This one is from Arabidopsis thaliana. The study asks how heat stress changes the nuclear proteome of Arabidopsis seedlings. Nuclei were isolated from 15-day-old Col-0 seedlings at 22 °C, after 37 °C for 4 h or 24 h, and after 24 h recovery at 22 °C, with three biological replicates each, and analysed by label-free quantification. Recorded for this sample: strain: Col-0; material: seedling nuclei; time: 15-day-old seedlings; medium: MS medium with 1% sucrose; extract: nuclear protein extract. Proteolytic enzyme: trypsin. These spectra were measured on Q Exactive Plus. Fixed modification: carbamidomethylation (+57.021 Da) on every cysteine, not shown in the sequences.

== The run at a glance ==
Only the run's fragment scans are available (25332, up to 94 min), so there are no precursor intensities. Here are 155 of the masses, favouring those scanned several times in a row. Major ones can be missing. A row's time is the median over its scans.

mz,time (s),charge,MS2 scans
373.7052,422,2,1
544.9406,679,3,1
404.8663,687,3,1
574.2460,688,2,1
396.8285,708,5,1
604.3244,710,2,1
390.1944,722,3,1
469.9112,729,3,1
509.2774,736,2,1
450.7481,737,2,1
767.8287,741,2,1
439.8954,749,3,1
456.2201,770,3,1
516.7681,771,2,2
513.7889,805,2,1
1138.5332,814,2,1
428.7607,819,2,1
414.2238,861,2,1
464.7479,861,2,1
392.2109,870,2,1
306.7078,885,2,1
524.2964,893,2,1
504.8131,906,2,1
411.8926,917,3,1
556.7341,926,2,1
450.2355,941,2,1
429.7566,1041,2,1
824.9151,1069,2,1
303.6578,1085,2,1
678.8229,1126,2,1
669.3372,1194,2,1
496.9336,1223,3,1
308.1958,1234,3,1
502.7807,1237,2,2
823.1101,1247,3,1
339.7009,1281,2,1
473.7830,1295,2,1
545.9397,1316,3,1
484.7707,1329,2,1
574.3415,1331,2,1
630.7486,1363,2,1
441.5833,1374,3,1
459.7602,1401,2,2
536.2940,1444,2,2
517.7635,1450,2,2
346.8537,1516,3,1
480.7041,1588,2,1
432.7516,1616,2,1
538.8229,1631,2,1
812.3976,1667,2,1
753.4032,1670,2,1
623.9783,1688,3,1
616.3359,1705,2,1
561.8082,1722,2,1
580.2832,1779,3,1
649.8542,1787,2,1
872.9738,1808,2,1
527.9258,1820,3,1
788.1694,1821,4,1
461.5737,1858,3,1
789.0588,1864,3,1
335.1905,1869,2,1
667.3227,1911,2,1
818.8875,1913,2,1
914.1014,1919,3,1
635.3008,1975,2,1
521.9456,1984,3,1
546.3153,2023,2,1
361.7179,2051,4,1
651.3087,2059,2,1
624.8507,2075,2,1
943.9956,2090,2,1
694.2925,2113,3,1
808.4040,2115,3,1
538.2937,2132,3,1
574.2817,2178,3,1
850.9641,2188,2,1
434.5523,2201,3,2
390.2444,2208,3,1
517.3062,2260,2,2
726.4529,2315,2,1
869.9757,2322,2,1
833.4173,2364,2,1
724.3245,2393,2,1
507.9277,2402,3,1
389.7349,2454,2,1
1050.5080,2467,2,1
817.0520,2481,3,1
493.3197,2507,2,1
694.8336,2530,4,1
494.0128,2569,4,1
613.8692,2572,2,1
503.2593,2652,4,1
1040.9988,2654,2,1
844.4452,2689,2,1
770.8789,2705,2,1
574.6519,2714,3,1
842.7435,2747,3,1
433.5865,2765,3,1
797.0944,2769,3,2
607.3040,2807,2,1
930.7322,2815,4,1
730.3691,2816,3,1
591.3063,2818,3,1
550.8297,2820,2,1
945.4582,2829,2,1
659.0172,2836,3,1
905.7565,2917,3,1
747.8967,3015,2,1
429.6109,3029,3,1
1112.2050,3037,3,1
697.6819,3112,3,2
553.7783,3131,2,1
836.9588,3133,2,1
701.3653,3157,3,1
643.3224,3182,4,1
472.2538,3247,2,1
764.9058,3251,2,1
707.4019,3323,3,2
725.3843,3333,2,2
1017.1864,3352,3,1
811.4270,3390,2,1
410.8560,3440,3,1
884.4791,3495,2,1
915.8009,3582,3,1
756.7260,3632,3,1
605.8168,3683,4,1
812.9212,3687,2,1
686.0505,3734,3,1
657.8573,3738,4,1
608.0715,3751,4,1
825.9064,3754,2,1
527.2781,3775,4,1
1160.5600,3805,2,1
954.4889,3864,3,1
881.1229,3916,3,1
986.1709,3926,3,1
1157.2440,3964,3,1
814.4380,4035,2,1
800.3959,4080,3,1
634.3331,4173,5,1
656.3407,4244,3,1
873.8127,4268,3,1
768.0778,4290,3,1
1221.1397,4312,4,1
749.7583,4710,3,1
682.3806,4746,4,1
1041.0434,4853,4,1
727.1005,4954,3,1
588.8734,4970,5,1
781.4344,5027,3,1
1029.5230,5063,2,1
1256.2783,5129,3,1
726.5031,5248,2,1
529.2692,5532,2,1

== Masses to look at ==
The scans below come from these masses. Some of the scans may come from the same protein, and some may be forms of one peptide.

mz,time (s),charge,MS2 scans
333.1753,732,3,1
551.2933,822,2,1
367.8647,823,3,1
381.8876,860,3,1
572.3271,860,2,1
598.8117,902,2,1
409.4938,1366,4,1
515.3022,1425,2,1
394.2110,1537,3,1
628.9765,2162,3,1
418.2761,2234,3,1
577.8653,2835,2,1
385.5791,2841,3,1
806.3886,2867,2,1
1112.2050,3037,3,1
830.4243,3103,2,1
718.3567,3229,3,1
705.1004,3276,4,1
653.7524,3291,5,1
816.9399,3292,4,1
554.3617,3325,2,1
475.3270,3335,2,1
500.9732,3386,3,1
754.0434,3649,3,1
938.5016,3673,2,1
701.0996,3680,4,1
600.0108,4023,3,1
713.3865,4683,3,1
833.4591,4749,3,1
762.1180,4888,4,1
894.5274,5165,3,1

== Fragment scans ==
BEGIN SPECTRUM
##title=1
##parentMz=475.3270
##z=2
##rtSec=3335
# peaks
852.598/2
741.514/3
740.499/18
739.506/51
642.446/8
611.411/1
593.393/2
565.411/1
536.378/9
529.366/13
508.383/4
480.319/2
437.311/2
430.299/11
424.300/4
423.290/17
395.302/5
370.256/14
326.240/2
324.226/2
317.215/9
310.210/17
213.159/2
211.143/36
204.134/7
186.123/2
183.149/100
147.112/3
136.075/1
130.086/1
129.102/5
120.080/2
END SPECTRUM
What each peak is: 129.102 y1-H2O | 130.086 y1-NH3 | 147.112 y1 | 183.149 a2 | 186.123 y2-H2O | 204.134 y2 | 211.143 b2 | 213.159 internal-LV | 310.210 internal-PLV | 317.215 y3 | 324.226 internal-LPL | 326.240 internal-LVL | 370.256 y7^2 | 423.290 internal-LPLV | 430.299 y4 | 529.366 y5 | 536.378 internal-PLVLL | 642.446 y6 | 739.506 y7 | 852.598 y8
Top hit: PLPLVLLGK
Confidence: very high, 99%
Lower-ranked matches: none
From: Peroxisomal membrane protein 11D (PEX11D, O80845) (or a close relative)

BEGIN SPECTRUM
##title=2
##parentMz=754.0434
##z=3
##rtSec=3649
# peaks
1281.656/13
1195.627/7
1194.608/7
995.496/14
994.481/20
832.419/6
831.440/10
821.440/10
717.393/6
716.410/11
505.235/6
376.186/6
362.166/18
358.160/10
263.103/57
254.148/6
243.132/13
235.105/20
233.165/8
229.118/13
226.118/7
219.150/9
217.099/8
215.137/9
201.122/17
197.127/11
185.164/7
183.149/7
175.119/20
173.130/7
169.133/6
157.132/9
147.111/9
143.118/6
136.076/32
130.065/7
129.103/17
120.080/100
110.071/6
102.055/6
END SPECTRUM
What each peak is: 102.055 immonium E | 120.080 immonium F | 136.076 immonium Y | 173.130 internal-LS-CO | 175.119 y1 | 201.122 internal-LS | 229.118 internal-DL | 235.105 a2 | 263.103 b2 | 358.160 internal-DLE | 362.166 b3 | 376.186 internal-FDL | 716.410 y6 | 831.440 y7 | 994.481 y8 | 1194.608 y10 | 1281.656 y11
Top hit: FDVFDLELSSIYDNGELKR
Confidence: high, 90%
Lower-ranked matches: none
From: AAA-ATPase At2g18193 (At2g18193, Q8GW96)

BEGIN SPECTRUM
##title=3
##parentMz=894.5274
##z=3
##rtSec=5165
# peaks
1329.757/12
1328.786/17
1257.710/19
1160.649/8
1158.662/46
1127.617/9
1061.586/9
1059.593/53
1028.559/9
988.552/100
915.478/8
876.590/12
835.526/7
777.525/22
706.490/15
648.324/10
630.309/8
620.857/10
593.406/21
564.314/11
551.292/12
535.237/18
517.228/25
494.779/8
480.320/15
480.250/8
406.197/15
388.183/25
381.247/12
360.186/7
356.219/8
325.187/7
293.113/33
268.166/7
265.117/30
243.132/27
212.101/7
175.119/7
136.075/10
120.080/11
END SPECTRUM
What each peak is: 120.080 immonium F | 136.075 immonium Y | 175.119 y1 | 212.101 internal-PN | 243.132 internal-LE | 265.117 a2 | 268.166 internal-PVA | 293.113 b2 | 325.187 internal-PNL | 356.219 internal-LEL | 381.247 internal-LPVA | 388.183 b3-H2O | 406.197 b3 | 480.250 y4 | 480.320 internal-PVALV | 494.779 y9^2 | 517.228 b4-H2O | 535.237 b4 | 551.292 y5 | 620.857 y12-NH3^2 | 630.309 b5-H2O | 648.324 b5 | 915.478 b8 | 988.552 y9 | 1028.559 b9 | 1059.593 y10 | 1127.617 b10 | 1158.662 y11 | 1257.710 y12 | 1328.786 y13
Top hit: EYLELPVALVLLAVVAPNLIAGTFR
Confidence: very high, 99%
Lower-ranked matches: none
From: Cold-regulated 413 plasma membrane protein 1 (COR413PM1, Q9XIM7)

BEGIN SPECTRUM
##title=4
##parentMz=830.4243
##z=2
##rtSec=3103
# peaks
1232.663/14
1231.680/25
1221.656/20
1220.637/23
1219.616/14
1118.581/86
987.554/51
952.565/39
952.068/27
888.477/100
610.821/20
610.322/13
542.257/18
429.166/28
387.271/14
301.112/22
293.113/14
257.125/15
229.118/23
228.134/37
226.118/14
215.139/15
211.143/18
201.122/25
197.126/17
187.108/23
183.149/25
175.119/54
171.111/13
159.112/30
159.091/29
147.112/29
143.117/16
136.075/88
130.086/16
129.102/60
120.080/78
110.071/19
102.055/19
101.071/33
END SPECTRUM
What each peak is: 101.071 immonium Q | 102.055 immonium E | 175.119 y1 | 301.112 b3 | 387.271 y3 | 429.166 b4 | 542.257 b5 | 888.477 y8 | 987.554 y9 | 1118.581 y10 | 1231.680 y11
Top hit: GDQQIMVGSLEDVLR
Confidence: very high, 99%
Lower-ranked matches: none
From: Protein TIC 22, chloroplastic (TIC22, Q9SZB2)

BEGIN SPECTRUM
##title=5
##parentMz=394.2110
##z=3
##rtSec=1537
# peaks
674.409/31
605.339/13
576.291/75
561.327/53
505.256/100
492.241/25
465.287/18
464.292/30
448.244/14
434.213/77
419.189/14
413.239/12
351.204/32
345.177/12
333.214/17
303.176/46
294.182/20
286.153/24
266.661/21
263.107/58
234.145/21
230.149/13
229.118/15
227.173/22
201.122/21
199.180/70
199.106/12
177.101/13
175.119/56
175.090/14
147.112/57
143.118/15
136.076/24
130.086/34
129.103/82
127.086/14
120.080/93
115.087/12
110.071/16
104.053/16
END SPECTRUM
What each peak is: 104.053 immonium M | 120.080 immonium F | 175.119 y1 | 230.149 b2 | 286.153 y2-NH3 | 303.176 y2 | 345.177 b3 | 434.213 y3 | 492.241 b4 | 505.256 y4 | 576.291 y5 | 605.339 b5
Top hit: TKDFLAAMQR
Confidence: very high, 99%
Lower-ranked matches: none
From: Large ribosomal subunit protein uL4c (RPL4, O50061)

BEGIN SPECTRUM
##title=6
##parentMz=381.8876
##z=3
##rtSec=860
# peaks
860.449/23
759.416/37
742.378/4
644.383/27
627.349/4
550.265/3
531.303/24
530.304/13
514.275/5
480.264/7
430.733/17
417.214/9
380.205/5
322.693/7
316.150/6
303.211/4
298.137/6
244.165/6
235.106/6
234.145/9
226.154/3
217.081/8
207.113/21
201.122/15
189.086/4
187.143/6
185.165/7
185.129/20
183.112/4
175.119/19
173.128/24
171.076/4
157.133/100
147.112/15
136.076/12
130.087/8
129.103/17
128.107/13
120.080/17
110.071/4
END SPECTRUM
What each peak is: 157.133 a2 | 173.128 internal-VT-CO | 175.119 y1 | 183.112 internal-VT-H2O | 185.129 b2 | 189.086 internal-TD-CO | 201.122 internal-VT | 217.081 internal-TD | 298.137 internal-VTD-H2O | 303.211 y2 | 316.150 internal-VTD | 322.693 y5^2 | 380.205 y6^2 | 430.733 y7^2 | 480.264 y8^2 | 514.275 y4-NH3 | 531.303 y4 | 627.349 y5-NH3 | 644.383 y5 | 742.378 y6-NH3 | 759.416 y6 | 860.449 y7
Top hit: AIVTDLNNKR
Confidence: very high, 99%
Lower-ranked matches: none
From: Large ribosomal subunit protein uL4c (RPL4, O50061)

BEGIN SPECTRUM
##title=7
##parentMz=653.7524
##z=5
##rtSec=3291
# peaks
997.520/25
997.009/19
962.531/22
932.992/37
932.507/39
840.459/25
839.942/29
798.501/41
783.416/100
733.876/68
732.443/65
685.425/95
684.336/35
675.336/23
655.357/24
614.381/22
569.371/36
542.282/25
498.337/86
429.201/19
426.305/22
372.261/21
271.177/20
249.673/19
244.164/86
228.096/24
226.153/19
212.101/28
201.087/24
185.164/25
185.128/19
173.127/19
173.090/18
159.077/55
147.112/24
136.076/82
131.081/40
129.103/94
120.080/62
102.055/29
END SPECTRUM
What each peak is: 102.055 immonium E | 120.080 immonium F | 129.103 y1-H2O | 131.081 internal-SA-CO | 147.112 y1 | 159.077 internal-SA | 173.090 internal-TA | 185.128 internal-LA | 201.087 internal-AE | 226.153 y2-H2O | 244.164 y2 | 372.261 y3 | 426.305 b4 | 614.381 b6 | 675.336 y11-H2O^2 | 684.336 y11^2 | 685.425 b7 | 733.876 y12^2 | 783.416 y13^2 | 798.501 b8 | 839.942 y14^2 | 932.507 y17^2 | 962.531 y8 | 997.009 y18^2 | 997.520 y18^2 13C
Top hit: KLAISTALSSAASAEGGAIVVEEFGEKFEKPK
Confidence: high, 90%
Lower-ranked matches: none
From: Large ribosomal subunit protein uL4c (RPL4, O50061)

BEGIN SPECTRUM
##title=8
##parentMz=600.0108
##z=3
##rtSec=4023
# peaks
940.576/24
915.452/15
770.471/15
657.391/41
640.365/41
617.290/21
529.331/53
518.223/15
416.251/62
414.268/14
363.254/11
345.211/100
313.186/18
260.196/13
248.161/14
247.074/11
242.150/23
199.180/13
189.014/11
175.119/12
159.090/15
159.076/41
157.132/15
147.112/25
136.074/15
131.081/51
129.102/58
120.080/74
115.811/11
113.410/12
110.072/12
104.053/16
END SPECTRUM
What each peak is: 104.053 immonium M | 129.102 y1-H2O | 131.081 a2 | 147.112 y1 | 159.076 b2 | 242.150 internal-LQ | 247.074 internal-MD | 248.161 y2 | 313.186 internal-QLA | 345.211 y3 | 416.251 y4 | 518.223 b5 | 529.331 y5 | 617.290 b6 | 640.365 y6-NH3 | 657.391 y6 | 770.471 y7 | 915.452 b10 | 940.576 y9
Top hit: SAMDIVVAAGLLQLAPTK
Confidence: very high, 99%
Lower-ranked matches: none
From: Peroxisomal membrane protein 11D (PEX11D, O80845)

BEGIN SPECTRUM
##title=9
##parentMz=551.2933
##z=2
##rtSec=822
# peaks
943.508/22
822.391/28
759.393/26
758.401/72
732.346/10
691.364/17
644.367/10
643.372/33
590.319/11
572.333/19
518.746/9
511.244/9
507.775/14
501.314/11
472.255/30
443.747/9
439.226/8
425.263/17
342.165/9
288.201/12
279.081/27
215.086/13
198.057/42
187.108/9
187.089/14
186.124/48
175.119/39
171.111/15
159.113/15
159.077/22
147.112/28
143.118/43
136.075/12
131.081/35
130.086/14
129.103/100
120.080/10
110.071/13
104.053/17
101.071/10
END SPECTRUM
What each peak is: 110.071 immonium H | 120.080 immonium F | 131.081 a2 | 159.077 b2 | 175.119 y1 | 288.201 y2 | 425.263 y3 | 443.747 y7^2 | 472.255 y8^2 | 507.775 y9^2 | 572.333 y4 | 643.372 y5 | 758.401 y6 | 943.508 y8
Top hit: SAGKDAFHLR
Confidence: very high, 99%
Lower-ranked matches: none
From: Large ribosomal subunit protein uL16z (RPL10A, Q93VT9) (or a close relative)

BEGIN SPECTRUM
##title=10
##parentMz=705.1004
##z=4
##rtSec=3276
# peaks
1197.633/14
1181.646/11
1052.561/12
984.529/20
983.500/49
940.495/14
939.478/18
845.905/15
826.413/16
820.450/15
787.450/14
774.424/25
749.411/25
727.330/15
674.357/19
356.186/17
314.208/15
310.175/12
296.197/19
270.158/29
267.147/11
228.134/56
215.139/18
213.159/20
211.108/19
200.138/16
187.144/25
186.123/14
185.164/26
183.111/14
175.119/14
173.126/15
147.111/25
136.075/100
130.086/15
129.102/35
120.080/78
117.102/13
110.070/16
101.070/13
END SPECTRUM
What each peak is: 110.070 immonium H | 120.080 immonium F | 129.102 y1-H2O | 130.086 y1-NH3 | 136.075 immonium Y | 147.111 y1 | 185.164 internal-VI-CO | 200.138 a2 | 211.108 b2-NH3 | 213.159 internal-VI | 228.134 b2 | 310.175 y2 | 674.357 y5 | 787.450 y6
Top hit: INAVIHEM[Oxidation]GVFYSYNEFIHNLYK
Confidence: low, 60%
Lower-ranked matches: other, low, 40%
From: Large ribosomal subunit protein bL20c (rpl20, P56794), if the peptide is right

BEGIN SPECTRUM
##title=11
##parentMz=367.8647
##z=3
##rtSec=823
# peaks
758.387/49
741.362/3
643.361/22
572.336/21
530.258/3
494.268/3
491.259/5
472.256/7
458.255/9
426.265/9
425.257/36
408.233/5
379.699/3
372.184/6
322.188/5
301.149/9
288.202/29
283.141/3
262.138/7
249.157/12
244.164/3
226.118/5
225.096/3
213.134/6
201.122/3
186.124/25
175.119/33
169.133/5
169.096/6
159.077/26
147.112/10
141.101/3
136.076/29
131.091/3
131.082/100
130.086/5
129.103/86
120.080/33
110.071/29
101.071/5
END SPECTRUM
The same neutral mass as scan 9, in a different charge state and at about the same time. The peaks in common include scan 9's b2, y1, y2, y3, y4, y5, y6 and y8^2.
What each peak is: 110.071 immonium H | 120.080 immonium F | 131.082 a2 | 159.077 b2 | 175.119 y1 | 186.124 internal-GK | 213.134 y3^2 | 288.202 y2 | 301.149 internal-GKD | 322.188 y5^2 | 372.184 internal-AGKD | 379.699 y6^2 | 408.233 y3-NH3 | 425.257 y3 | 472.256 y8^2 | 530.258 b6 | 572.336 y4 | 643.361 y5 | 741.362 y6-NH3 | 758.387 y6
Top hit: SAGKDAFHLR
Confidence: very high, 99%
Lower-ranked matches: none
From: Large ribosomal subunit protein uL16z (RPL10A, Q93VT9) (or a close relative)

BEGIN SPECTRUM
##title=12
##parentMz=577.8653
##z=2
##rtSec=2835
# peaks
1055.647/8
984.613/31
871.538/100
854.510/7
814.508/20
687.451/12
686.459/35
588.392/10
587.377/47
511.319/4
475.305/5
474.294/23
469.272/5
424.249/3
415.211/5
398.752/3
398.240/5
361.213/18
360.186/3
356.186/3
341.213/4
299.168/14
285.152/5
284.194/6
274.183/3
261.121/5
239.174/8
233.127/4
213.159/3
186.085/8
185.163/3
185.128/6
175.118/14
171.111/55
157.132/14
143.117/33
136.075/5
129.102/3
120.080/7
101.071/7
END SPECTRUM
What each peak is: 101.071 immonium Q | 143.117 a2 | 157.132 internal-AI-CO | 171.111 b2 | 175.118 y1 | 185.128 internal-AI | 185.163 internal-VL-CO | 186.085 internal-GQ | 213.159 internal-VL | 274.183 y2 | 284.194 b3 | 285.152 internal-GQV | 299.168 internal-IGQ | 341.213 b4 | 361.213 y3 | 398.752 y7-H2O^2 | 469.272 b5 | 474.294 y4 | 587.377 y5 | 686.459 y6 | 814.508 y7 | 854.510 y8-NH3 | 871.538 y8 | 984.613 y9 | 1055.647 y10
Top hit: VAIGQVLLSVR
Confidence: very high, 99%
Lower-ranked matches: none
From: Large ribosomal subunit protein uL16z (RPL10A, Q93VT9) (or a close relative)

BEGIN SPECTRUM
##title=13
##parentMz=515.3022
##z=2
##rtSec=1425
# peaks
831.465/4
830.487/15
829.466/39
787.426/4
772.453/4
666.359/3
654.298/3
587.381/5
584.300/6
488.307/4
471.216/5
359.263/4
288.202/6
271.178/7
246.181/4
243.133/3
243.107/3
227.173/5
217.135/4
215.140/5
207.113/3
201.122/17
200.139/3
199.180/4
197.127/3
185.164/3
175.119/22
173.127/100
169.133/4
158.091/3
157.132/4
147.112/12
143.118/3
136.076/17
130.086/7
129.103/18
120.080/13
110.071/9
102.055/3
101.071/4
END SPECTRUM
What each peak is: 101.071 immonium Q | 102.055 immonium E | 129.103 y1-H2O | 130.086 y1-NH3 | 147.112 y1 | 173.127 a2 | 201.122 b2 | 215.140 internal-EI-CO | 243.107 internal-GGQ | 243.133 internal-EI | 246.181 y2 | 359.263 y3 | 488.307 y4 | 772.453 y7 | 829.466 y8
Top hit: SLGGQVEIVK
Confidence: very high, 99%
Lower-ranked matches: none
From: Divinyl chlorophyllide a 8-vinyl-reductase, chloroplastic (DVR, Q1H537)

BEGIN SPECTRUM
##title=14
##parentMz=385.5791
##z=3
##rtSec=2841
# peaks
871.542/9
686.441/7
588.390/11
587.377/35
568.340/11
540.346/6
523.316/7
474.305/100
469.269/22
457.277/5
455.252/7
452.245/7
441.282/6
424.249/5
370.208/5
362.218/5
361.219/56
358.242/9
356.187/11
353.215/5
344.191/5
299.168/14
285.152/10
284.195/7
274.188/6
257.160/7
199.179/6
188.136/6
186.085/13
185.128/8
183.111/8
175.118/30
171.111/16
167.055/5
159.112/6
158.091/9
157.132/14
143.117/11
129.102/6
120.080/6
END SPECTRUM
Same neutral mass as scan 12, in a different charge state and at about the same time. Shared peaks include scan 12's b3, b5, y1, y2, y3, y4, y5 and y8.
What each peak is: 143.117 a2 | 157.132 internal-AI-CO | 158.091 y1-NH3 | 171.111 b2 | 175.118 y1 | 185.128 internal-AI | 186.085 internal-GQ | 257.160 y2-NH3 | 274.188 y2 | 284.195 b3 | 299.168 internal-IGQ | 344.191 y3-NH3 | 361.219 y3 | 370.208 internal-AIGQ | 441.282 a5 | 452.245 b5-NH3 | 457.277 y4-NH3 | 469.269 b5 | 474.305 y4 | 540.346 a6 | 568.340 b6 | 587.377 y5 | 871.542 y8
Top hit: VAIGQVLLSVR
Confidence: very high, 99%
Lower-ranked matches: none
From: Large ribosomal subunit protein uL16z (RPL10A, Q93VT9) (or a close relative)

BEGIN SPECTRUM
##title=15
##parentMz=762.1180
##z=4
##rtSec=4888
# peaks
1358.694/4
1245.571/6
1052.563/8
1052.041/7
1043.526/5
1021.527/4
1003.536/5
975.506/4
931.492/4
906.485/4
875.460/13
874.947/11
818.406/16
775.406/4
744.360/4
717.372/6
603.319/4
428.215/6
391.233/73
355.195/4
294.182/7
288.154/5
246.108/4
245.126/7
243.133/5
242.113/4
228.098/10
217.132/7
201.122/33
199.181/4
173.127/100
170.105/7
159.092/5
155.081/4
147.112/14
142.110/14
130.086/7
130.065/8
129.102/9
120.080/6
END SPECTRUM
What each peak is: none made
Top hit: not identified

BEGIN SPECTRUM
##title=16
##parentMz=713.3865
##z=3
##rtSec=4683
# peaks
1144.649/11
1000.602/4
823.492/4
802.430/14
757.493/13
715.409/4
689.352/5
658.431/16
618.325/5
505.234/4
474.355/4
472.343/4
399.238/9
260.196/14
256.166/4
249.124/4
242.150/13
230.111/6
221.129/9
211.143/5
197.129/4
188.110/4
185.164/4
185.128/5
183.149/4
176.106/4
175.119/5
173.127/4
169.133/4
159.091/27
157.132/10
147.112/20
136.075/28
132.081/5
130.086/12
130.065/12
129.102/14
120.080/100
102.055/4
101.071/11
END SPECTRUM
What each peak is: 101.071 immonium Q | 120.080 immonium F | 129.102 y1-H2O | 130.086 y1-NH3 | 147.112 y1 | 157.132 internal-AL-CO | 159.091 immonium W | 185.128 internal-AL | 221.129 a2 | 230.111 internal-TQ | 249.124 b2 | 256.166 internal-AAL | 260.196 y2 | 399.238 internal-VWL | 472.343 y4 | 505.234 b5 | 618.325 b6 | 658.431 y5 | 757.493 y6 | 1000.602 y8 | 1144.649 y10
Top hit: FTNAALTQFGSGWVWLVLK
Confidence: very high, 99%
Lower-ranked matches: none
From: Superoxide dismutase [Fe] 3, chloroplastic (FSD3, Q9FMX0)

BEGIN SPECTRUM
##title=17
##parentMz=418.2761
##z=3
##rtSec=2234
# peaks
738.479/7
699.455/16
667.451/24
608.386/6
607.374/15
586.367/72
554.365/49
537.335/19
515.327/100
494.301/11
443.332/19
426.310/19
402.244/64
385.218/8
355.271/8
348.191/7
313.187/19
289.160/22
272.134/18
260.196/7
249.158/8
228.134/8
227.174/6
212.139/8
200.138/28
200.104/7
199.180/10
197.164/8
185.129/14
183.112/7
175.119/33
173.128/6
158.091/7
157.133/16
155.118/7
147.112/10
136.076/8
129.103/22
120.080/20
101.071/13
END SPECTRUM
What each peak is: 101.071 immonium Q | 157.133 internal-LA-CO | 158.091 y1-NH3 | 175.119 y1 | 185.129 internal-LA | 199.180 internal-IL-CO | 200.104 internal-AQ | 200.138 internal-LN-CO | 227.174 internal-IL | 228.134 internal-LN | 272.134 y2-NH3 | 289.160 y2 | 313.187 internal-LAQ | 355.271 b3 | 385.218 y3-NH3 | 402.244 y3 | 426.310 b4 | 515.327 y4 | 537.335 b5-NH3 | 554.365 b5 | 586.367 y5 | 667.451 b6 | 699.455 y6 | 738.479 b7
Top hit: KILAQIALLNR
Confidence: very high, 99%
Lower-ranked matches: none
From: Large ribosomal subunit protein bL20c (rpl20, P56794)

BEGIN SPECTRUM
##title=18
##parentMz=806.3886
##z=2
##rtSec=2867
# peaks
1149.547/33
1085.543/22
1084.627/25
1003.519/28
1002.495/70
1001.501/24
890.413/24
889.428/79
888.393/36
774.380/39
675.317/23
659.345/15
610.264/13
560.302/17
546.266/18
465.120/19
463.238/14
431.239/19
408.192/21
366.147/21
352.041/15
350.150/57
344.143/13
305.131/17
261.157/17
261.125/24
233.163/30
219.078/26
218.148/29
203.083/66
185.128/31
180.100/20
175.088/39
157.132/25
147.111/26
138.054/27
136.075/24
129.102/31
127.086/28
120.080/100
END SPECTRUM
What each peak is: 120.080 immonium F | 129.102 y1-H2O | 147.111 y1 | 175.088 a2 | 203.083 b2 | 218.148 y2 | 233.163 internal-FL-CO | 261.125 internal-LM[Oxidation] | 261.157 internal-FL | 344.143 internal-VDE | 350.150 b3 | 408.192 internal-FLM[Oxidation] | 463.238 b4 | 546.266 b5-CH4SO | 560.302 y5 | 610.264 b5 | 675.317 y6 | 774.380 y7 | 889.428 y8 | 1002.495 y9 | 1085.543 y10-CH4SO | 1149.547 y10
Top hit: AMFLM[Oxidation]IDVDENVAK
Confidence: very high, 99%
Lower-ranked matches: none
From: Large ribosomal subunit protein uL4c (RPL4, O50061)

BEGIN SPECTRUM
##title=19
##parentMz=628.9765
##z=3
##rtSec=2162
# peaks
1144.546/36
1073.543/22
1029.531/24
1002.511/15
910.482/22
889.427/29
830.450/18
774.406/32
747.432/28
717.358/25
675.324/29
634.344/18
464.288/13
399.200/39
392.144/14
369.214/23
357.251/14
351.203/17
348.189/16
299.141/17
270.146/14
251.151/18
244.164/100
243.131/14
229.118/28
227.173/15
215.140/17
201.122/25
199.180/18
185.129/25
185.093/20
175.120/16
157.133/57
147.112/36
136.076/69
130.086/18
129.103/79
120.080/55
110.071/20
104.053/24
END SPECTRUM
Relative to scan 18, the neutral mass is about 273.15 Da heavier. Shared peaks include that scan's y1, y6, y8 and y9.
What each peak is: 104.053 immonium M | 120.080 immonium F | 129.103 y1-H2O | 130.086 y1-NH3 | 147.112 y1 | 201.122 y2-NH3 | 675.324 y6 | 774.406 y7 | 889.427 y8 | 1002.511 y9
Top hit: EKAM[Oxidation]FLM[Oxidation]IDVDENVAK
Confidence: high, 90%
Lower-ranked matches: none
From: Large ribosomal subunit protein uL4c (RPL4, O50061)

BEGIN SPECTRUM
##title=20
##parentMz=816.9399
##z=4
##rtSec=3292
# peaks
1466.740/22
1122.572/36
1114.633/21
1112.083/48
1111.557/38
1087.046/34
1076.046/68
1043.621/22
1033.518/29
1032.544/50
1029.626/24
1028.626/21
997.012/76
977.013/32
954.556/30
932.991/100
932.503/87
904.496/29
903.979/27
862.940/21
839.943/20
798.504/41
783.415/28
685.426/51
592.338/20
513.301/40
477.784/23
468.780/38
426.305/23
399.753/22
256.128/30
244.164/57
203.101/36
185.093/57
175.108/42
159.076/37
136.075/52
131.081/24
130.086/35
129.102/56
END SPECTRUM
The same neutral mass as scan 7, at another charge and at about the same time. Shared peaks include that scan's b4, b7, b8, y2, y13^2, y14^2, y17^2 and y18^2.
What each peak is: 129.102 y1-H2O | 130.086 y1-NH3 | 131.081 internal-SA-CO | 159.076 internal-SA | 244.164 y2 | 399.753 b8^2 | 426.305 b4 | 477.784 b10-H2O^2 | 513.301 b11-H2O^2 | 592.338 b13-H2O^2 | 685.426 b7 | 783.415 y13^2 | 798.504 b8 | 839.943 y14^2 | 903.979 y16^2 | 932.503 y17^2 | 954.556 b10-H2O | 997.012 y18^2 | 1032.544 y19^2 | 1043.621 b11 | 1076.046 y20^2 | 1111.557 y21^2 | 1114.633 b12 | 1466.740 y12
Top hit: KLAISTALSSAASAEGGAIVVEEFGEKFEKPK
Confidence: high, 90%
Lower-ranked matches: none
From: Large ribosomal subunit protein uL4c (RPL4, O50061)

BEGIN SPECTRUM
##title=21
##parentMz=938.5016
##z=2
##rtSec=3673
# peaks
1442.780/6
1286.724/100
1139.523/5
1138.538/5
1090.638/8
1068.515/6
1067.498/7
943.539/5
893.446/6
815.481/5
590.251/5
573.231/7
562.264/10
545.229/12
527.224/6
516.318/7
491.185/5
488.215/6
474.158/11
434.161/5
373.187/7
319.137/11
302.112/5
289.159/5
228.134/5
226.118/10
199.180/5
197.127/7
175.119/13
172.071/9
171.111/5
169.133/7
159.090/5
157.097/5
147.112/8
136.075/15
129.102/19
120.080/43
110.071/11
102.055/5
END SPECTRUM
What each peak is: 102.055 immonium E | 120.080 immonium F | 129.102 internal-GV-CO | 157.097 internal-GV | 169.133 internal-VP-CO | 172.071 b2 | 175.119 y1 | 197.127 internal-VP | 302.112 b3-NH3 | 319.137 b3 | 434.161 b4 | 474.158 b5-NH3 | 491.185 b5 | 573.231 b6-NH3 | 590.251 b6 | 815.481 y7 | 943.539 y8 | 1090.638 y9 | 1286.724 y11
Top hit: NGFDGVPVFQSELLVVR
Confidence: very high, 99%
Lower-ranked matches: none
From: Protein TIC 22, chloroplastic (TIC22, Q9SZB2)

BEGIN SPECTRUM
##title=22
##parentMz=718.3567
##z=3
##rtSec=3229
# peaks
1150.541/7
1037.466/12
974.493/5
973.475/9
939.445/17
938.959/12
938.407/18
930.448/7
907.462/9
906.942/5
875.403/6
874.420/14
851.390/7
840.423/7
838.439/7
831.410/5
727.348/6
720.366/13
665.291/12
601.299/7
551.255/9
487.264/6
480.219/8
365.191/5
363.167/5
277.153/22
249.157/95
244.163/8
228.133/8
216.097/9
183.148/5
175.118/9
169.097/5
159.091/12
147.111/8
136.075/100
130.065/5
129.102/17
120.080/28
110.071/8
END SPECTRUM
What each peak is: 110.071 immonium H | 120.080 immonium F | 136.075 immonium Y | 159.091 immonium W | 175.118 y1 | 216.097 internal-NT | 228.133 internal-IN | 249.157 a2 | 277.153 b2 | 365.191 internal-LNH | 480.219 y4 | 551.255 y5 | 601.299 y6-CH4SO | 665.291 y6 | 831.410 y14^2 | 851.390 y7 | 930.448 y16-NH3^2 | 938.407 y8 | 938.959 y16^2 | 973.475 y9-CH4SO | 1037.466 y9 | 1150.541 y10
Top hit: YINTFLNHLVSWNAAM[Oxidation]SR
Confidence: very high, 99%
Lower-ranked matches: none
From: Superoxide dismutase [Fe] 3, chloroplastic (FSD3, Q9FMX0)

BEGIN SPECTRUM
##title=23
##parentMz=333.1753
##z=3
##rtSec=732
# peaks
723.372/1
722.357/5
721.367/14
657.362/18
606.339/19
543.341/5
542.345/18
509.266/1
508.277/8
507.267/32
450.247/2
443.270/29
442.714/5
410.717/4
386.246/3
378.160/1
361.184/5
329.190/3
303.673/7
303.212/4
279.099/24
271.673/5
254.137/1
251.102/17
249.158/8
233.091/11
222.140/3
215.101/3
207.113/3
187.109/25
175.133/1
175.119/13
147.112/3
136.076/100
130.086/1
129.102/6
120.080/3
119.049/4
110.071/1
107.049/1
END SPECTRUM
What each peak is: 136.076 immonium Y | 175.119 y1 | 187.109 internal-DV-CO | 215.101 internal-DV | 222.140 y4-CH4SO^2 | 249.158 a2 | 254.137 y4^2 | 271.673 y5-CH4SO^2 | 303.212 y2 | 303.673 y5^2 | 361.184 y6^2 | 386.246 y3-CH4SO | 410.717 y7-CH4SO^2 | 442.714 y7^2 | 443.270 y4-CH4SO | 450.247 y3 | 507.267 y4 | 606.339 y5 | 657.362 y6-CH4SO | 721.367 y6
Top hit: IYDVGM[Oxidation]KR
Confidence: very high, 99%
Lower-ranked matches: none
From: Large ribosomal subunit protein uL16z (RPL10A, Q93VT9) (or a close relative)

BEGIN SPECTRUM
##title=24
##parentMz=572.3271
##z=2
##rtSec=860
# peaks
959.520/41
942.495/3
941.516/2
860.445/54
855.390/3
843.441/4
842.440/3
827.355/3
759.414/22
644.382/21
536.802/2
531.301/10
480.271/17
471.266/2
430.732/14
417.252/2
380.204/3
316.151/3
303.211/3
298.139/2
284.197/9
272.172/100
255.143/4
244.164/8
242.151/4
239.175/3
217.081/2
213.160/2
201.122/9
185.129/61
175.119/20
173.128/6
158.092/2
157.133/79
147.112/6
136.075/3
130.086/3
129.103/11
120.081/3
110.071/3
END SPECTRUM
The same neutral mass as scan 6, in a different charge state and at about the same time. The peaks in common include scan 6's y2, y4, y5, y6, y6^2, y7, y7^2 and y8^2.
What each peak is: 157.133 a2 | 158.092 y1-NH3 | 173.128 internal-VT-CO | 175.119 y1 | 185.129 b2 | 201.122 internal-VT | 213.160 internal-IV | 217.081 internal-TD | 284.197 b3 | 298.139 internal-VTD-H2O | 303.211 y2 | 316.151 internal-VTD | 380.204 y6^2 | 417.252 y3 | 430.732 y7^2 | 471.266 y8-H2O^2 | 480.271 y8^2 | 531.301 y4 | 536.802 y9^2 | 644.382 y5 | 759.414 y6 | 842.440 y7-H2O | 843.441 y7-NH3 | 860.445 y7 | 941.516 y8-H2O | 942.495 y8-NH3 | 959.520 y8
Top hit: AIVTDLNNKR
Confidence: very high, 99%
Lower-ranked matches: none
From: Large ribosomal subunit protein uL4c (RPL4, O50061)

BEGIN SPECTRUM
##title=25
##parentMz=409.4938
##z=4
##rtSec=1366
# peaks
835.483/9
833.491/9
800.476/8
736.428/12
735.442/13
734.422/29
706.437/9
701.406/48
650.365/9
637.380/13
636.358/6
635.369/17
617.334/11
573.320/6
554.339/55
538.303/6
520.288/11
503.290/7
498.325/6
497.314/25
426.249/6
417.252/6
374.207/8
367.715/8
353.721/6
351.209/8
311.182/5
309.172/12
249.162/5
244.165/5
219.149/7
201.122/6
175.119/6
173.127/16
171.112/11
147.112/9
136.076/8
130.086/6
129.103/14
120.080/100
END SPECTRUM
What each peak is: 120.080 immonium F | 129.103 y1-H2O | 130.086 y1-NH3 | 147.112 y1 | 171.112 a2 | 244.165 y2 | 249.162 y4^2 | 311.182 internal-RPG | 351.209 y6^2 | 497.314 y4 | 554.339 y5 | 701.406 y6 | 800.476 y7 | 835.483 b9
Top hit: TPLRPGGGVVFGPRPK
Confidence: high, 90%
Lower-ranked matches: none
From: Large ribosomal subunit protein uL4c (RPL4, O50061)

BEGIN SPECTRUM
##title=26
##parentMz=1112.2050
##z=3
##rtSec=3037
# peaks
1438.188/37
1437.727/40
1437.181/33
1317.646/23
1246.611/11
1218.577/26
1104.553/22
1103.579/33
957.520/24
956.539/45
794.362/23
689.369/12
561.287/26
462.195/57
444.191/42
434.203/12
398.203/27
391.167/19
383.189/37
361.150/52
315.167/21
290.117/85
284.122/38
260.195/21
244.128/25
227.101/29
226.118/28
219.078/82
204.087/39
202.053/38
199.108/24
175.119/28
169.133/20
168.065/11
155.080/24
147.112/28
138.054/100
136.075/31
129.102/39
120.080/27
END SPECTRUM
What each peak is: none made
Top hit: unidentified

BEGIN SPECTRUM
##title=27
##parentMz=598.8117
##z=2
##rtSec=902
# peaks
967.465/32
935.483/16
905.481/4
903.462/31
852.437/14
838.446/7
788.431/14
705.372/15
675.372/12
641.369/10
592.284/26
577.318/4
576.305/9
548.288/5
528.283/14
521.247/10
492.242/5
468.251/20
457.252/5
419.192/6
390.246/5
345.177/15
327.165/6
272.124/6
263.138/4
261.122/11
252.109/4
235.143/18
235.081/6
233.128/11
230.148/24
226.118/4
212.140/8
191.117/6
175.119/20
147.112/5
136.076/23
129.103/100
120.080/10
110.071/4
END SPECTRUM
Compared with scan 5, this peptide measures about 16.00 Da heavier. Recurring here: scan 5's b2, b3, b4 and y1. Shifted by that mass: that scan's y4 to 521.247, y5 to 592.284.
What each peak is: 120.080 immonium F | 175.119 y1 | 212.140 b2-H2O | 230.148 b2 | 327.165 b3-H2O | 345.177 b3 | 457.252 y4-CH4SO | 492.242 b4 | 521.247 y4 | 548.288 y9^2 | 592.284 y5 | 641.369 y6-CH4SO | 705.372 y6 | 852.437 y7 | 903.462 y8-CH4SO | 967.465 y8
Top hit: TKDFLAAM[Oxidation]QR
Confidence: very high, 99%
Lower-ranked matches: none
From: Large ribosomal subunit protein uL4c (RPL4, O50061)

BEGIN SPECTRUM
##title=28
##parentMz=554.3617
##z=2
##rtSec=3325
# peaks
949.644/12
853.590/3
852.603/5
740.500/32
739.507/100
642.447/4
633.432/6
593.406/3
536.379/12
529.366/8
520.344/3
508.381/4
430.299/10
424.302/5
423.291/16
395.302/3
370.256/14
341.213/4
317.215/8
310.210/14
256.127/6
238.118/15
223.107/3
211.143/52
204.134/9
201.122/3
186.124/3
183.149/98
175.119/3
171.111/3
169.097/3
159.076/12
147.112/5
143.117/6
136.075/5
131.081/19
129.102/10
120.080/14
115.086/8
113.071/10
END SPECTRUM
Compared with scan 1, this peptide measures about 158.07 Da heavier. Recurring here: scan 1's y2, y3, y4, y5, y6, y7, y7^2 and y8.
What each peak is: 129.102 y1-H2O | 131.081 a2 | 143.117 internal-LG-CO | 147.112 y1 | 159.076 b2 | 171.111 internal-LG | 183.149 internal-PL-CO | 186.124 y2-H2O | 204.134 y2 | 211.143 internal-PL | 238.118 b3-H2O | 256.127 b3 | 310.210 internal-PLV | 317.215 y3 | 370.256 y7^2 | 423.291 internal-LPLV | 430.299 y4 | 520.344 internal-PLPLV | 529.366 y5 | 536.379 internal-PLVLL | 633.432 internal-PLPLVL | 642.447 y6 | 739.507 y7 | 852.603 y8 | 949.644 y9
Top hit: GTPLPLVLLGK
Confidence: very high, 99%
Lower-ranked matches: none
From: Peroxisomal membrane protein 11D (PEX11D, O80845) (or a close relative)

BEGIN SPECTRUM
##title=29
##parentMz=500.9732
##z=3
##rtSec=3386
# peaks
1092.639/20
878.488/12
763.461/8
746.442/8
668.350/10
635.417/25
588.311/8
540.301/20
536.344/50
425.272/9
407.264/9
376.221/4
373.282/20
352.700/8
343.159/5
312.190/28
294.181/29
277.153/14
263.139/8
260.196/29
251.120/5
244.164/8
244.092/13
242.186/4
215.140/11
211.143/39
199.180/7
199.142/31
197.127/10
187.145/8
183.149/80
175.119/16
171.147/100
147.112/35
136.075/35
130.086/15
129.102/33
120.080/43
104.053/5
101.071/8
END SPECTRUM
What each peak is: 101.071 immonium Q | 129.102 y1-H2O | 130.086 y1-NH3 | 136.075 immonium Y | 147.112 y1 | 171.147 a2 | 183.149 internal-PI-CO | 187.145 y3^2 | 197.127 internal-VP | 199.142 b2 | 211.143 internal-PI | 215.140 internal-IT | 242.186 y2-H2O | 244.092 internal-DQ | 260.196 y2 | 263.139 internal-VY | 277.153 internal-YL | 294.181 internal-PIT-H2O | 312.190 internal-PIT | 343.159 internal-DQV | 373.282 y3 | 376.221 internal-VYL | 425.272 internal-PITL | 536.344 y4 | 540.301 internal-PITLD | 635.417 y5 | 746.442 y6-NH3 | 763.461 y6 | 878.488 y7 | 1092.639 y9
Top hit: VVPITLDQVYLLK
Confidence: very high, 99%
Lower-ranked matches: none
From: Protein TIC 22, chloroplastic (TIC22, Q9SZB2)

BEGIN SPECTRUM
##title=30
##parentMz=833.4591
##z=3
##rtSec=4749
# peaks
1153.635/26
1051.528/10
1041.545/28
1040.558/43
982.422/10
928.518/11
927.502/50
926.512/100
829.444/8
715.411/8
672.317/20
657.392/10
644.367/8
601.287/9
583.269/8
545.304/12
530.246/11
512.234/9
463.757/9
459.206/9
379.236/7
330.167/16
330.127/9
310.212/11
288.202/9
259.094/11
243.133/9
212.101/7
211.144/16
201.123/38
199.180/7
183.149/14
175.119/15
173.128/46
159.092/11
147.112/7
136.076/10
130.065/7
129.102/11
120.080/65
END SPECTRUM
What each peak is: none made
Top hit: no peptide assigned

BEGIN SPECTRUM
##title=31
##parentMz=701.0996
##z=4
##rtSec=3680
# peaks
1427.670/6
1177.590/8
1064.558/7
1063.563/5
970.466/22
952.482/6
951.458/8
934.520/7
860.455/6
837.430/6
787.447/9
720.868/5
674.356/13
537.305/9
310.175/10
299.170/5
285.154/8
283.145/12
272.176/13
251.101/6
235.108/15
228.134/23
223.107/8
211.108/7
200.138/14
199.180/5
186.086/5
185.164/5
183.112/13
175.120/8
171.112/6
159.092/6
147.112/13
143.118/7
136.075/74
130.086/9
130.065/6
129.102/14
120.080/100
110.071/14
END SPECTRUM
What each peak is: 110.071 immonium H | 120.080 immonium F | 129.102 y1-H2O | 130.086 y1-NH3 | 136.075 immonium Y | 143.118 internal-AV-CO | 147.112 y1 | 171.112 internal-AV | 186.086 internal-NA | 200.138 a2 | 211.108 b2-NH3 | 223.107 internal-YS-CO | 228.134 b2 | 251.101 internal-YS | 285.154 internal-NAV | 299.170 b3 | 310.175 y2 | 537.305 y4 | 674.356 y5 | 787.447 y6 | 934.520 y7 | 1063.563 y8 | 1064.558 b10 | 1177.590 y9 | 1427.670 y11
Top hit: INAVIHEMGVFYSYNEFIHNLYK
Confidence: very high, 99%
Lower-ranked matches: none
From: Large ribosomal subunit protein bL20c (rpl20, P56794)

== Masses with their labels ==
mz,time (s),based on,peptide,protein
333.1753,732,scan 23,IYDVGM[Oxidation]KR,RPL10A (or a close relative)
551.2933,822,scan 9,SAGKDAFHLR,RPL10A (or a close relative)
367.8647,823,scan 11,SAGKDAFHLR,RPL10A (or a close relative)
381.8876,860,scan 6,AIVTDLNNKR,RPL4
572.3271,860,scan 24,AIVTDLNNKR,RPL4
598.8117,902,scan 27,TKDFLAAM[Oxidation]QR,RPL4
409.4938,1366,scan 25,TPLRPGGGVVFGPRPK,RPL4
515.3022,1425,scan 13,SLGGQVEIVK,DVR
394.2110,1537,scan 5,TKDFLAAMQR,RPL4
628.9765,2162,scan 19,EKAM[Oxidation]FLM[Oxidation]IDVDENVAK,RPL4
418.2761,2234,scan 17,KILAQIALLNR,rpl20
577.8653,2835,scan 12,VAIGQVLLSVR,RPL10A (or a close relative)
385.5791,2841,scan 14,VAIGQVLLSVR,RPL10A (or a close relative)
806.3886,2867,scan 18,AMFLM[Oxidation]IDVDENVAK,RPL4
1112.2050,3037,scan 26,unassigned,-
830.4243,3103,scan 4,GDQQIMVGSLEDVLR,TIC22
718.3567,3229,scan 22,YINTFLNHLVSWNAAM[Oxidation]SR,FSD3
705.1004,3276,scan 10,INAVIHEM[Oxidation]GVFYSYNEFIHNLYK (uncertain),"rpl20, if the peptide is right"
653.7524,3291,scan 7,KLAISTALSSAASAEGGAIVVEEFGEKFEKPK,RPL4
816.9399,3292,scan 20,KLAISTALSSAASAEGGAIVVEEFGEKFEKPK,RPL4
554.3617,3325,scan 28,GTPLPLVLLGK,PEX11D (or a close relative)
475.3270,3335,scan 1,PLPLVLLGK,PEX11D (or a close relative)
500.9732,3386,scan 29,VVPITLDQVYLLK,TIC22
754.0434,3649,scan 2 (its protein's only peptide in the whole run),FDVFDLELSSIYDNGELKR,At2g18193 (rests on one peptide)
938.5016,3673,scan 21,NGFDGVPVFQSELLVVR,TIC22
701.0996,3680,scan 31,INAVIHEMGVFYSYNEFIHNLYK,rpl20
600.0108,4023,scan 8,SAMDIVVAAGLLQLAPTK,PEX11D
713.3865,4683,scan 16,FTNAALTQFGSGWVWLVLK,FSD3
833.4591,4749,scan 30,unassigned,-
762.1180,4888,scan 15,unassigned,-
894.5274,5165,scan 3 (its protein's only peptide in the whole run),EYLELPVALVLLAVVAPNLIAGTFR,COR413PM1 (rests on one peptide)

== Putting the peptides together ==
- Scans 1, 8 and 28: 3 peptides of Peroxisomal membrane protein 11D (PEX11D, O80845). These scans cover residues 80-90 and 188-205 of its 236 residues. 2 of the peptides could also come from a close relative.
- Scans 4, 21 and 29: 3 peptides of Protein TIC 22, chloroplastic (TIC22, Q9SZB2). These scans cover residues 136-148, 176-192 and 221-235 of its 268 residues.
- Scans 5, 6, 7, 18, 19, 20, 24, 25 and 27: 6 peptides of Large ribosomal subunit protein uL4c (RPL4, O50061). These scans cover residues 86-95, 130-145, 157-198 and 205-220 of its 282 residues.
- Scans 9, 11, 12, 14 and 23: 3 peptides of Large ribosomal subunit protein uL16z (RPL10A, Q93VT9). These scans cover residues 33-40, 79-88 and 129-139 of its 220 residues. Each could also come from a close relative.
- Scans 16 and 22: 2 peptides of Superoxide dismutase [Fe] 3, chloroplastic (FSD3, Q9FMX0). These scans cover residues 164-182 and 228-245 of its 263 residues.
- Scans 17 and 31: 2 peptides of Large ribosomal subunit protein bL20c (rpl20, P56794). These scans cover residues 65-87 and 95-105 of its 117 residues. Scan 10 may belong here too.